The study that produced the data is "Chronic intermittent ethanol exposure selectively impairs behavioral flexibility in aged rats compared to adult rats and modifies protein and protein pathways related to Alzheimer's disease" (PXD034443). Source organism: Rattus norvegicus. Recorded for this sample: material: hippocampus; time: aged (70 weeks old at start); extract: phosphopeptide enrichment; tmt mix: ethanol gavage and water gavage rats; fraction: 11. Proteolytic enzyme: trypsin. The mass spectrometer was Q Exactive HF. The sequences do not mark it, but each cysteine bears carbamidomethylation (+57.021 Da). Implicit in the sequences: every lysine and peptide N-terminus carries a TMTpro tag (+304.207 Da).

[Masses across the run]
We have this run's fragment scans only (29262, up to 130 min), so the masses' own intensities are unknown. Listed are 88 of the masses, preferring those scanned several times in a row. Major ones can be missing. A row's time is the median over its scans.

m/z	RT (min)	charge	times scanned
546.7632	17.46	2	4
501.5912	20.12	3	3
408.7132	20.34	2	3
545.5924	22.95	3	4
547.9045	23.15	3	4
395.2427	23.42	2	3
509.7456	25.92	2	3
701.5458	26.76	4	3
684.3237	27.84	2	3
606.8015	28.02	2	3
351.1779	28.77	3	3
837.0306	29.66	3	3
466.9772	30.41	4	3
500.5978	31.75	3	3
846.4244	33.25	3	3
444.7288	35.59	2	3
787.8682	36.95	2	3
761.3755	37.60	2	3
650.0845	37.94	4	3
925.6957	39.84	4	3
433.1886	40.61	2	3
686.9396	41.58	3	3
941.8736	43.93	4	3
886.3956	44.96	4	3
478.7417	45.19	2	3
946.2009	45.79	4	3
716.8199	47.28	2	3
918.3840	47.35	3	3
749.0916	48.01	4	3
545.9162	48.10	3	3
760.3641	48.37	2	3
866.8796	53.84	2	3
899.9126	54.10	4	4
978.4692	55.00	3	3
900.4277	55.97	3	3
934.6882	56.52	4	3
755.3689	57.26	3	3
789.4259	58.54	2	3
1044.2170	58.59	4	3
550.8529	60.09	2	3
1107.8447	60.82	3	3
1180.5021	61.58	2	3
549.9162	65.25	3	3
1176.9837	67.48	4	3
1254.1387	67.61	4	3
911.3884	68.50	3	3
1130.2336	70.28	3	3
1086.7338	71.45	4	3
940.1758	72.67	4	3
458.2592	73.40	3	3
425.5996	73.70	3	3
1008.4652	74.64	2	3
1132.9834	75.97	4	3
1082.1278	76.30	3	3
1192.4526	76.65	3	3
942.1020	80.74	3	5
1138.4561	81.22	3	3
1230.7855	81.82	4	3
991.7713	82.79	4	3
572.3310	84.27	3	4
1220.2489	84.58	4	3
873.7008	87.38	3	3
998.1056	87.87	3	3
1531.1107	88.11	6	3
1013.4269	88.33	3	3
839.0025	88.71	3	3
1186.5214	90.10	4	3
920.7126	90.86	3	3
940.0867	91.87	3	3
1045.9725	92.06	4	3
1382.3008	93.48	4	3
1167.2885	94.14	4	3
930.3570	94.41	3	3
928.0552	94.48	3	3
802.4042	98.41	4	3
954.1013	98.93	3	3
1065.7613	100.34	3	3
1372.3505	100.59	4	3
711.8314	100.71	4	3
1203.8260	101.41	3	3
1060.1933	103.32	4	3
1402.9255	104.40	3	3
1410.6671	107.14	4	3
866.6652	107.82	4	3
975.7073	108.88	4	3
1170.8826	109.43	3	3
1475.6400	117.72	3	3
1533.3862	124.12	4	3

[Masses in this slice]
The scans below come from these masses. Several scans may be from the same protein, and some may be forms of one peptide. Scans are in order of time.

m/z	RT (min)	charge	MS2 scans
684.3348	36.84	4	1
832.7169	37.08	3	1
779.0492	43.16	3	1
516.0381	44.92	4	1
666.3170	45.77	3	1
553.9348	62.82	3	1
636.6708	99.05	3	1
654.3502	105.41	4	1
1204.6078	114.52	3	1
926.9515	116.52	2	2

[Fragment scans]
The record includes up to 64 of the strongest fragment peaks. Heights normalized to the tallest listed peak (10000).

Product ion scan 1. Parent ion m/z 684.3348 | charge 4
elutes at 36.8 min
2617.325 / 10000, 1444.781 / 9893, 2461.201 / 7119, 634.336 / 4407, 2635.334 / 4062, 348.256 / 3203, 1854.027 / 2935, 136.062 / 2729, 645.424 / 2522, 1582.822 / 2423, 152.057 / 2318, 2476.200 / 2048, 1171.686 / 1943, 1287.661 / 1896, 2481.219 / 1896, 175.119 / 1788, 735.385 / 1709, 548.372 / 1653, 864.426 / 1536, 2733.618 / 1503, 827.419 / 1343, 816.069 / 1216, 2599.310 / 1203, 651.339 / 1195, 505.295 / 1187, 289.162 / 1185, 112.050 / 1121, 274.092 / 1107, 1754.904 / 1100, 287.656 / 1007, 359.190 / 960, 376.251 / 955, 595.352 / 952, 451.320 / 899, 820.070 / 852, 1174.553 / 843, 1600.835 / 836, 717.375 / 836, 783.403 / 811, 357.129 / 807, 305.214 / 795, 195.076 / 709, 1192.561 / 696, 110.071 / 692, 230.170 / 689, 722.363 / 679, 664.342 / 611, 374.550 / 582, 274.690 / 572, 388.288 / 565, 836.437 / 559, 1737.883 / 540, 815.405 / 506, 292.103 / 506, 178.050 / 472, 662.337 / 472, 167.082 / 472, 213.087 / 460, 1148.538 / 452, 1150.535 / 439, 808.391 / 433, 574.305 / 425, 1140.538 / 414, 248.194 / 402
Explained peaks: 175.119 -> y1 | 289.162 -> y2 | 574.305 -> y4 | 287.656 -> y4++ | 374.550 -> y6+++ | 1444.781 -> y9 | 376.251 -> b1 | 505.295 -> b2 | 634.336 -> b3 | 735.385 -> b4 | 864.426 -> b5 | 1600.835 -> y11-H3PO4 | 836.437 -> y12-H3PO4++ | 717.375 -> b4-H2O | 1192.561 -> b9-H3PO4 | 348.256 -> a1 | 305.214 -> tag ion
Ranking:
  AEETETASS[Phospho]PPEKDRENR (moderate, 70%)
  AEETETAS[Phospho]SPPEKDRENR (very weak, 30%)
The peaks do not settle the modification site.
Protein: Protein phosphatase 4, regulatory subunit 2 (Ppp4r2, D4A8H5)

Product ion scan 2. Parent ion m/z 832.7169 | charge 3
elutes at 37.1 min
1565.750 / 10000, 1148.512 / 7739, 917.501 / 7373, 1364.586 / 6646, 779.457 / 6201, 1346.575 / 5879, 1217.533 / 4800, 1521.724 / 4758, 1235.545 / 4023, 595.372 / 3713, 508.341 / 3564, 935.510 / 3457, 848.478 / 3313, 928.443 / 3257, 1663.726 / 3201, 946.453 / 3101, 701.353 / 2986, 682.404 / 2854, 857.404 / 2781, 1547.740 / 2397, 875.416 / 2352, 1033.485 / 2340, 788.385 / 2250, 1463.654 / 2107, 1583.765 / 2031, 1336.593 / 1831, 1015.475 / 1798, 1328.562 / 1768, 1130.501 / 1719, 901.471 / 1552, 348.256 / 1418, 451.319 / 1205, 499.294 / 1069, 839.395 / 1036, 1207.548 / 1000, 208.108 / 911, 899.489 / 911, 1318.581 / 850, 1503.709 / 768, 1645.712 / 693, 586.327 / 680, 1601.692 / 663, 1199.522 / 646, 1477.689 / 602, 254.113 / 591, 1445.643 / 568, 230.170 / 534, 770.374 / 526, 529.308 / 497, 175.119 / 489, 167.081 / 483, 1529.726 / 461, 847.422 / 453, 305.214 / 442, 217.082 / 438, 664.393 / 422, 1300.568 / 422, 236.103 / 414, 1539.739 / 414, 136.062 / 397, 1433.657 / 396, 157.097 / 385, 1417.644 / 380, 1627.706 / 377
Explained peaks: 451.319 -> y1 | 508.341 -> y2 | 595.372 -> y3 | 682.404 -> y4 | 779.457 -> y5 | 499.294 -> b2 | 586.327 -> b3 | 701.353 -> b4 | 788.385 -> b5 | 875.416 -> b6 | 946.453 -> b7 | 1033.485 -> b8 | 1148.512 -> b9 | 1235.545 -> b10 | 1364.586 -> b11 | 1463.654 -> b12 | 664.393 -> y4-H2O | 848.478 -> y6-H2O | 935.510 -> y7-H3PO4 | 770.374 -> b5-H2O | 857.404 -> b6-H2O | 928.443 -> b7-H2O | 1015.475 -> b8-H2O | 1130.501 -> b9-H2O | 1217.533 -> b10-H2O | 1346.575 -> b11-H2O | 1445.643 -> b12-H2O | 847.422 -> a6 | 1207.548 -> a10 | 1336.593 -> a11 | 217.082 -> int SE | 305.214 -> tag ion
Ranking:
  GHSDSSASDSEVS[Phospho]SPSSGK (moderate, 80%)
  GHSDSSASDSEVSS[Phospho]PSSGK (very weak, 15%)
The peaks do not settle the modification site.
Protein: Protein phosphatase 4, regulatory subunit 2 (Ppp4r2, D4A8H5)

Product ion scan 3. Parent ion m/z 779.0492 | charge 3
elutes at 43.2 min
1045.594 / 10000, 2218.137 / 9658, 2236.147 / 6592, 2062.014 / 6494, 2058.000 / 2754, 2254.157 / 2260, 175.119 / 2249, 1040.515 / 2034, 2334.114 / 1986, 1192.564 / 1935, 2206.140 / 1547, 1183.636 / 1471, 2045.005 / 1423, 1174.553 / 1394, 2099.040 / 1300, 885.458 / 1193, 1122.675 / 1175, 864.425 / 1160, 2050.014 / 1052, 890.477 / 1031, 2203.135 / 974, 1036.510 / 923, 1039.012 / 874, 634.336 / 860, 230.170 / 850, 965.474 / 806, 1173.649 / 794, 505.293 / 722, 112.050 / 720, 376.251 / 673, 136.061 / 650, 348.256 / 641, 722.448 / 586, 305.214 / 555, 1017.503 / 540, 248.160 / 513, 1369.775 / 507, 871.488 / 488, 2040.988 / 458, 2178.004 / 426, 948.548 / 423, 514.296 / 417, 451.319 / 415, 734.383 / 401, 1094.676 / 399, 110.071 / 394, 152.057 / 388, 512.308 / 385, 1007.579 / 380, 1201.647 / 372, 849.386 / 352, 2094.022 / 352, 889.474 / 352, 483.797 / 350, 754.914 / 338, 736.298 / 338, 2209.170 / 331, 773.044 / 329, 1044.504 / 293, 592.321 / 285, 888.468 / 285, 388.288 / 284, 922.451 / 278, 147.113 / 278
Explained peaks: 175.119 -> y1 | 722.448 -> y3 | 948.548 -> y5 | 1045.594 -> y6 | 376.251 -> b1 | 505.293 -> b2 | 634.336 -> b3 | 864.425 -> b5 | 965.474 -> b6 | 1036.510 -> b7 | 514.296 -> y6-H2O++ | 1201.647 -> y8-H3PO4 | 1192.564 -> b9-H3PO4 | 348.256 -> a1 | 773.044 -> p-H2O+++ | 871.488 -> int PPEKD | 305.214 -> tag ion
Ranking:
  AEETETASS[Phospho]PPEKDR (strong, 85%)
  AEETETAS[Phospho]SPPEKDR (very weak, 15%)
The peaks do not settle the modification site.
Protein: Protein phosphatase 4, regulatory subunit 2 (Ppp4r2, D4A8H5)

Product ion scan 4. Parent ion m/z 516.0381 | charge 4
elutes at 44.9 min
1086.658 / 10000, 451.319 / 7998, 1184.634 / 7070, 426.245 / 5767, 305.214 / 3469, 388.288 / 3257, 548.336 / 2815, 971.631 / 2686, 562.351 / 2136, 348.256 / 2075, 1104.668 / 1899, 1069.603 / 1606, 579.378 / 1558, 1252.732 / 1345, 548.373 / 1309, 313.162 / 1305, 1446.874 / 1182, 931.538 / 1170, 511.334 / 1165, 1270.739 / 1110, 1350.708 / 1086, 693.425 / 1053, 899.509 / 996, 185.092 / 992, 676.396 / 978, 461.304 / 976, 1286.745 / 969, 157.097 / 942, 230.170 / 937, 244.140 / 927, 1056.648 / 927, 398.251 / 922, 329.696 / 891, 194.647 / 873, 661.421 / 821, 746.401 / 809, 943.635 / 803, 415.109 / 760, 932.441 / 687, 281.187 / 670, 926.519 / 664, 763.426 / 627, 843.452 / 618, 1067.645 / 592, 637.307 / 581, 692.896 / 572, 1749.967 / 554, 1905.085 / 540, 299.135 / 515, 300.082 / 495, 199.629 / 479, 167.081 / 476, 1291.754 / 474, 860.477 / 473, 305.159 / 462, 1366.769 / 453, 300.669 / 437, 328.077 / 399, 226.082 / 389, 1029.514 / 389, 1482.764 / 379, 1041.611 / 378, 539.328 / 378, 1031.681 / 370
Explained peaks: 451.319 -> y1 | 579.378 -> y2 | 693.425 -> y3 | 1104.668 -> b4 | 1482.764 -> b7 | 562.351 -> y2-NH3 | 676.396 -> y3-NH3 | 1086.658 -> b4-H2O | 1270.739 -> b6-H3PO4 | 1350.708 -> b6-H2O | 692.896 -> b7-H3PO4++ | 305.214 -> tag ion
Ranking:
  KTEHS[Phospho]PNQK (weak, 60%)
  KT[Phospho]EHSPNQK (very weak, 15%)
The peaks do not settle the modification site.
Protein: non-specific serine/threonine protein kinase (Bmp2k, A0A8I6GK59), if the peptide is right

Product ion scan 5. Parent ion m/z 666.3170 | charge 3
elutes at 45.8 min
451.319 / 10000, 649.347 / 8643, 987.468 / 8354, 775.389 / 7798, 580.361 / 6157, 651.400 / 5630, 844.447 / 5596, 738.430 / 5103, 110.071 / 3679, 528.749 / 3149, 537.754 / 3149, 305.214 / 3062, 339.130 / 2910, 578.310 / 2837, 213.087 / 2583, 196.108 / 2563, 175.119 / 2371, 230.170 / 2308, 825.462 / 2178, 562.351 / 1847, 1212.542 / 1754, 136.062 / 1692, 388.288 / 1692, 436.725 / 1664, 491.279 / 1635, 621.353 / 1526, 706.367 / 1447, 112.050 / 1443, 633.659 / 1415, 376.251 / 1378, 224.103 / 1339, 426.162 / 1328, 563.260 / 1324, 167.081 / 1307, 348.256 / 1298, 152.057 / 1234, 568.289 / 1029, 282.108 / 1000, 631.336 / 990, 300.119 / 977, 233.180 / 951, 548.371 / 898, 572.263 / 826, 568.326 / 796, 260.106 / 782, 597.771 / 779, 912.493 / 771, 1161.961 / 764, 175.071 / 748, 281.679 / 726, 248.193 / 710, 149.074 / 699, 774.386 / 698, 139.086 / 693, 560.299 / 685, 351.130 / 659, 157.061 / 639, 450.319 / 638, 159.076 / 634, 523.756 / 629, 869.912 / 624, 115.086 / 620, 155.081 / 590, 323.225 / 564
Explained peaks: 451.319 -> y1 | 580.361 -> y2 | 651.400 -> y3 | 738.430 -> y4 | 825.462 -> y5 | 912.493 -> y6 | 376.251 -> b1 | 491.279 -> b2 | 578.310 -> b3 | 649.347 -> b4 | 706.367 -> b5 | 562.351 -> y2-H2O | 281.679 -> y2-H2O++ | 560.299 -> b3-H2O | 631.336 -> b4-H2O | 775.389 -> b6-H3PO4 | 987.468 -> b8-H3PO4 | 348.256 -> a1 | 621.353 -> a4 | 633.659 -> p-H3PO4+++ | 157.061 -> int SS-H2O | 159.076 -> int SA | 175.071 -> int SS | 213.087 -> int PD | 282.108 -> int PDS-H2O | 300.119 -> int PDS | 305.214 -> tag ion
Ranking:
  ADSAGS[Phospho]PDSSSAEK (very strong, 99%)
Protein: A-kinase anchoring protein 9 (Akap9, A0A0G2K548)

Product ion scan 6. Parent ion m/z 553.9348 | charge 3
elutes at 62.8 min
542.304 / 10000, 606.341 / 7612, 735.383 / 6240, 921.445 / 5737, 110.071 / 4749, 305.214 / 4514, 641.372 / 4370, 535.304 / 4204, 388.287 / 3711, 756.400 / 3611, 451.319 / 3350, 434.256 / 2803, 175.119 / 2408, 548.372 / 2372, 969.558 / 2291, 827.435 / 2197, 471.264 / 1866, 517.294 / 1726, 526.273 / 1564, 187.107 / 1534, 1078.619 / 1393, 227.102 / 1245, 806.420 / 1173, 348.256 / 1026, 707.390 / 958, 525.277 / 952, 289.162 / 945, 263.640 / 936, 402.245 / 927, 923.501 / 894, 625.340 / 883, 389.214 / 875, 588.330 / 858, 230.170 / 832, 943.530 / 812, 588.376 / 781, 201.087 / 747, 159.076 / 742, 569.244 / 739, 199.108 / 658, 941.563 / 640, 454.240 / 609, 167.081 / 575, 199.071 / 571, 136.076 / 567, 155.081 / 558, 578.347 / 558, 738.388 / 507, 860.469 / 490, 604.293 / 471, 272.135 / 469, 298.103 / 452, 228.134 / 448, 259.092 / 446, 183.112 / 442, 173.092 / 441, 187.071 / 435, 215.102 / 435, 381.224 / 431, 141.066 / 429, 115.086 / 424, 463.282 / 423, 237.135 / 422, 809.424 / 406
Explained peaks: 175.119 -> y1 | 289.162 -> y2 | 402.245 -> y3 | 569.244 -> y4 | 434.256 -> b1 | 535.304 -> b2 | 606.341 -> b3 | 735.383 -> b4 | 806.420 -> b5 | 921.445 -> b6 | 272.135 -> y2-NH3 | 471.264 -> y4-H3PO4 | 542.304 -> y5-H3PO4 | 641.372 -> y6-H3PO4 | 756.400 -> y7-H3PO4 | 827.435 -> y8-H3PO4 | 517.294 -> b2-H2O | 588.330 -> b3-H2O | 578.347 -> a3 | 707.390 -> a4 | 155.081 -> int TA-H2O | 159.076 -> int AD-CO | 173.092 -> int TA | 187.071 -> int AD | 187.107 -> int DV-CO | 201.087 -> int AE | 215.102 -> int DV | 228.134 -> int LN | 305.214 -> tag ion
Ranking:
  ETAEADVAS[Phospho]LNR (very strong, 99%)
Protein: Isoform 4 of Tropomyosin alpha-1 chain (Tpm1, P04692-4) (or a close relative)

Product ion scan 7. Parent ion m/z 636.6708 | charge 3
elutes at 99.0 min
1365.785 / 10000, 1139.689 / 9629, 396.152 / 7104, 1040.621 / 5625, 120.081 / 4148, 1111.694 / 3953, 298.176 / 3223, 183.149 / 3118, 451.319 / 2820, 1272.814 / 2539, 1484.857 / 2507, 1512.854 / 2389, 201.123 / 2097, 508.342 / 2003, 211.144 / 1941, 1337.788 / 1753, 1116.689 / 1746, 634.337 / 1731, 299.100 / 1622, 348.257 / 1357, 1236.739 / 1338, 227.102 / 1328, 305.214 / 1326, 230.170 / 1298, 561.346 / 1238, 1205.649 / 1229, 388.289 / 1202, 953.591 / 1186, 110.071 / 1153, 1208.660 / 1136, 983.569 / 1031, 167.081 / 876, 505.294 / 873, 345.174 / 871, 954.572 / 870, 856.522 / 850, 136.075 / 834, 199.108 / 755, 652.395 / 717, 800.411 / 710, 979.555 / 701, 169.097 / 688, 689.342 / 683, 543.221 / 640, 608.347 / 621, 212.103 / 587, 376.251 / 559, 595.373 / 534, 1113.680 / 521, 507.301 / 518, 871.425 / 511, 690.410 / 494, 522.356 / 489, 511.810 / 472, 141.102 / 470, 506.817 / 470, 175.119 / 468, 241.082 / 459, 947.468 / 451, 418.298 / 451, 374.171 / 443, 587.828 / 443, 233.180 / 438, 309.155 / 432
Explained peaks: 299.100 -> y2 | 396.152 -> y3 | 543.221 -> y4 | 953.591 -> b3 | 1040.621 -> b4 | 1139.689 -> b5 | 1236.739 -> b6 | 1365.785 -> b7 | 1512.854 -> b8 | 201.123 -> y2-H3PO4 | 298.176 -> y3-H3PO4 | 511.810 -> b4-H2O++ | 561.346 -> b5-H2O++ | 1111.694 -> a5 | 1337.788 -> a7 | 1484.857 -> a8 | 183.149 -> int PL-CO | 199.108 -> int PE-CO | 211.144 -> int PL | 227.102 -> int PE | 374.171 -> int PEF | 120.081 -> immonium F | 305.214 -> tag ion
Ranking:
  SKESVPEFPLS[Phospho] (very strong, 99%)
Protein: Stathmin (Stmn1, P13668)

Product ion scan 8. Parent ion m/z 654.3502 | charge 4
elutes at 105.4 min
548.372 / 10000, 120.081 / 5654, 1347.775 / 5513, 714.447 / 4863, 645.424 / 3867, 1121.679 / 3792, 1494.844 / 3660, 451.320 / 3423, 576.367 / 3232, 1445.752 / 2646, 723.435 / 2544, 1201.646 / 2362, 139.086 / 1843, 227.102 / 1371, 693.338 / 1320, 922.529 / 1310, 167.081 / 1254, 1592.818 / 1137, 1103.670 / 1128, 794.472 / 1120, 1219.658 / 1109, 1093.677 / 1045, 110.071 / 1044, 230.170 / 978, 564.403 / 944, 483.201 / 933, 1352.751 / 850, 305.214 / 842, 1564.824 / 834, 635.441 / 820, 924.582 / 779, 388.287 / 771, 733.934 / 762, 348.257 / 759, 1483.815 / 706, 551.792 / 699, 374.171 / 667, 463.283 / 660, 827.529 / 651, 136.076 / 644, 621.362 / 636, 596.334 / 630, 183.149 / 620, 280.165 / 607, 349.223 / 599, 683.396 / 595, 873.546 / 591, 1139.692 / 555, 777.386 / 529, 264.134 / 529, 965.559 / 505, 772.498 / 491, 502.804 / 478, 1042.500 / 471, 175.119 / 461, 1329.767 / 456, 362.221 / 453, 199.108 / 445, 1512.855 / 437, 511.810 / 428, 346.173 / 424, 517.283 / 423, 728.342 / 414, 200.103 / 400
Explained peaks: 451.320 -> y1 | 548.372 -> y2 | 645.424 -> y3 | 517.283 -> b3++ | 1219.658 -> b5 | 1445.752 -> b7 | 1592.818 -> b8 | 714.447 -> y4-H3PO4 | 827.529 -> y5-H3PO4 | 924.582 -> y6-H3PO4 | 511.810 -> b4-H3PO4++ | 551.792 -> b4-H2O++ | 1121.679 -> b5-H3PO4 | 1201.646 -> b5-H2O | 1347.775 -> b7-H3PO4 | 1494.844 -> b8-H3PO4 | 1564.824 -> a8 | 199.108 -> int PE-CO | 227.102 -> int PE | 374.171 -> int PEF | 120.081 -> immonium F | 305.214 -> tag ion
Ranking:
  S[Phospho]KESVPEFPLS[Phospho]PPK (strong, 85%)
  SKES[Phospho]VPEFPLS[Phospho]PPK (very weak, 10%)
The peaks do not settle the modification site.
Protein: Stathmin (Stmn1, P13668)

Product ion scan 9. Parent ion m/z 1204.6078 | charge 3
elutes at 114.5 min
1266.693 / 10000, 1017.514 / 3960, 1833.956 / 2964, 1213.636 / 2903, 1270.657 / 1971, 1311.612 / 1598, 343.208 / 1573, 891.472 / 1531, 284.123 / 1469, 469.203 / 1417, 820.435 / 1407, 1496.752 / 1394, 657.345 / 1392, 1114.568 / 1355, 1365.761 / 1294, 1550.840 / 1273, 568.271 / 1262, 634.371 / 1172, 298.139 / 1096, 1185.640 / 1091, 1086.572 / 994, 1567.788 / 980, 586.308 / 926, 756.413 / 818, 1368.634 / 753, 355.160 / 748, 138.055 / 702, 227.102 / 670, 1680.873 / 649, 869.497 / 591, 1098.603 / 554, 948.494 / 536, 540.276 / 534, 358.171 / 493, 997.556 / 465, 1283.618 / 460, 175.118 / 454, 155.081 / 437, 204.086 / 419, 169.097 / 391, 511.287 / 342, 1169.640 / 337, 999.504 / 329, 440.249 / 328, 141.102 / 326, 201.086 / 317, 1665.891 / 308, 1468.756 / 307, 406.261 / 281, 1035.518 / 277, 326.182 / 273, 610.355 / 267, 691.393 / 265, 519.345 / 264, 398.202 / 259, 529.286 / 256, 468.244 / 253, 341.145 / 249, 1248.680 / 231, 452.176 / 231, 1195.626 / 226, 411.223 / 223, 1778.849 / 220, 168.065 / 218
Explained peaks: 175.118 -> y1 | 343.208 -> y3 | 529.286 -> y4 | 586.308 -> y5 | 657.345 -> y6 | 756.413 -> y7 | 869.497 -> y8 | 997.556 -> y9 | 1098.603 -> y10 | 1169.640 -> y11 | 1266.693 -> y12 | 1365.761 -> y13 | 1550.840 -> y15 | 1833.956 -> y18 | 406.261 -> b1 | 519.345 -> b2 | 634.371 -> b3 | 691.393 -> b4 | 820.435 -> b5 | 891.472 -> b6 | 948.494 -> b7 | 1311.612 -> b10 | 1368.634 -> b11 | 1778.849 -> b15 | 326.182 -> y3-NH3 | 1248.680 -> y12-H2O | 1017.514 -> b8-H3PO4 | 1114.568 -> b9-H3PO4 | 1213.636 -> b10-H3PO4 | 1270.657 -> b11-H3PO4 | 1496.752 -> b13-H3PO4 | 1567.788 -> b14-H3PO4 | 1680.873 -> b15-H3PO4 | 1283.618 -> a10 | 141.102 -> int PA-CO | 155.081 -> int GP | 169.097 -> int PA | 201.086 -> int EA | 227.102 -> int PE | 284.123 -> int GPE | 298.139 -> int PEA | 341.145 -> int PADG | 355.160 -> int GPEA | 398.202 -> int PATQ | 411.223 -> int PEAL | 469.203 -> int PADGQ | 511.287 -> int PATQL | 568.271 -> int PADGQV | 610.355 -> int PATQLV
Ranking:
  TLDGEAGS[Phospho]PVGPEALPADGQVPATQLVAGWPAR (very strong, 99%)
Protein: Disabled homolog 2-interacting protein (Dab2ip, Q6P730)

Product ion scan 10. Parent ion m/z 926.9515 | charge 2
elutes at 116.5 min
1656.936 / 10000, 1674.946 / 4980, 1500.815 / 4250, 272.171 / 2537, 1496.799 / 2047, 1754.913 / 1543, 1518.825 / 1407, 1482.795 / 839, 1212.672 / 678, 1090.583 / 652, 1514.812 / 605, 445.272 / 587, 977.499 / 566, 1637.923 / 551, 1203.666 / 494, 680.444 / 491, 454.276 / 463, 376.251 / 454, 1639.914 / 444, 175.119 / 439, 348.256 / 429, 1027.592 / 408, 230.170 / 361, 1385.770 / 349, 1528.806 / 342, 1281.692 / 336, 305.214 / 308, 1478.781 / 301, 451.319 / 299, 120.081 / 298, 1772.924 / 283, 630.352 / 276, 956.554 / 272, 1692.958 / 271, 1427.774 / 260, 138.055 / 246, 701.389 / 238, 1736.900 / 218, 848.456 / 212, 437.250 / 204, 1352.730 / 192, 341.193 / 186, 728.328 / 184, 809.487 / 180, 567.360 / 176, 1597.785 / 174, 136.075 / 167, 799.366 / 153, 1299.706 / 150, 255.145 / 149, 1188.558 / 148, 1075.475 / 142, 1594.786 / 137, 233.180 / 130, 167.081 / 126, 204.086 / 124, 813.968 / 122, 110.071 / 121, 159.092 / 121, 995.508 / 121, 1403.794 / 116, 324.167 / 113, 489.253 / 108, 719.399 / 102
Explained peaks: 175.119 -> y1 | 272.171 -> y2 | 376.251 -> b1 | 728.328 -> b4 | 799.366 -> b5 | 1075.475 -> b7 | 1188.558 -> b8 | 255.145 -> y2-NH3 | 341.193 -> y3-H3PO4 | 454.276 -> y4-H3PO4 | 567.360 -> y5-H3PO4 | 680.444 -> y6-H3PO4 | 809.487 -> y7-H3PO4 | 956.554 -> y8-H3PO4 | 1027.592 -> y9-H3PO4 | 1212.672 -> y11-H3PO4 | 445.272 -> b2-H3PO4 | 630.352 -> b4-H3PO4 | 701.389 -> b5-H3PO4 | 848.456 -> b6-H3PO4 | 977.499 -> b7-H3PO4 | 1090.583 -> b8-H3PO4 | 1203.666 -> b9-H3PO4 | 348.256 -> a1 | 120.081 -> immonium F | 305.214 -> tag ion
Ranking:
  AS[Phospho]GQAFELILS[Phospho]PR (very strong, 99%)
Protein: Stathmin (Stmn1, P13668)

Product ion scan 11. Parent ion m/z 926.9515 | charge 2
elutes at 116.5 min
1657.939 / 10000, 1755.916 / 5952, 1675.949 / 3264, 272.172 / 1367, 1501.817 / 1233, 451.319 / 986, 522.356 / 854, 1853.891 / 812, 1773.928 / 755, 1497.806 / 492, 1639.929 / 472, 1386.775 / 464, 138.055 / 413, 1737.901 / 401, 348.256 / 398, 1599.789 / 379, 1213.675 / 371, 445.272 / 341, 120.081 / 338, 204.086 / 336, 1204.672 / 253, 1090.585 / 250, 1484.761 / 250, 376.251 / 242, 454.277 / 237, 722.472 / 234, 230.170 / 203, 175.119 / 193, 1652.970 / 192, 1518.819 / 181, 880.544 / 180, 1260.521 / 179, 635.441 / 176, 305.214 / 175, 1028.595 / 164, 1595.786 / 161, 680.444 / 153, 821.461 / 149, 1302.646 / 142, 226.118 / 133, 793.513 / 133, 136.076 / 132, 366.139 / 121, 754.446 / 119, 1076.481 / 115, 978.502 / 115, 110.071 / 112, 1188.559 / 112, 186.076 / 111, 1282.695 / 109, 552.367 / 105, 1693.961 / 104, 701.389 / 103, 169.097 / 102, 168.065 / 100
Same precursor as scan 10 and at about the same time. Recurring here: that scan's b1, b8, y1 and y2.
Explained peaks: 175.119 -> y1 | 272.172 -> y2 | 376.251 -> b1 | 1188.559 -> b8 | 454.277 -> y4-H3PO4 | 680.444 -> y6-H3PO4 | 445.272 -> b2-H3PO4 | 701.389 -> b5-H3PO4 | 1090.585 -> b8-H3PO4 | 348.256 -> a1 | 120.081 -> immonium F | 305.214 -> tag ion
Ranking:
  AS[Phospho]GQAFELILS[Phospho]PR (strong, 90%)
Protein: Stathmin (Stmn1, P13668)

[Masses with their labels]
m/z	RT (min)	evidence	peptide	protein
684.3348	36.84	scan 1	AEETETASS[Phospho]PPEKDRENR (site uncertain)	Ppp4r2
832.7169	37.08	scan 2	GHSDSSASDSEVS[Phospho]SPSSGK (site uncertain)	Ppp4r2
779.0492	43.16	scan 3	AEETETASS[Phospho]PPEKDR (site uncertain)	Ppp4r2
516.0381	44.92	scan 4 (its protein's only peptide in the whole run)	KTEHS[Phospho]PNQK (uncertain)	Bmp2k, if the peptide is right (rests on one peptide)
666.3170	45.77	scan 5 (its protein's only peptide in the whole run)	ADSAGS[Phospho]PDSSSAEK	Akap9 (rests on one peptide)
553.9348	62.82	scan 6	ETAEADVAS[Phospho]LNR	Tpm1 (or a close relative)
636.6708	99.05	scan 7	SKESVPEFPLS[Phospho]	Stmn1
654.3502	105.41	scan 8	S[Phospho]KESVPEFPLS[Phospho]PPK (site uncertain)	Stmn1
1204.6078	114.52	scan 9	TLDGEAGS[Phospho]PVGPEALPADGQVPATQLVAGWPAR	Dab2ip
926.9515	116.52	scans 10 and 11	AS[Phospho]GQAFELILS[Phospho]PR	Stmn1

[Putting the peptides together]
- Scans 1, 2 and 3: 3 peptides of Protein phosphatase 4, regulatory subunit 2 (Ppp4r2, D4A8H5). These scans cover residues 211-229 and 273-290 of its 413 residues.
- Scans 7, 8, 10 and 11: 3 peptides of Stathmin (Stmn1, P13668). These scans cover residues 15-41 of its 149 residues.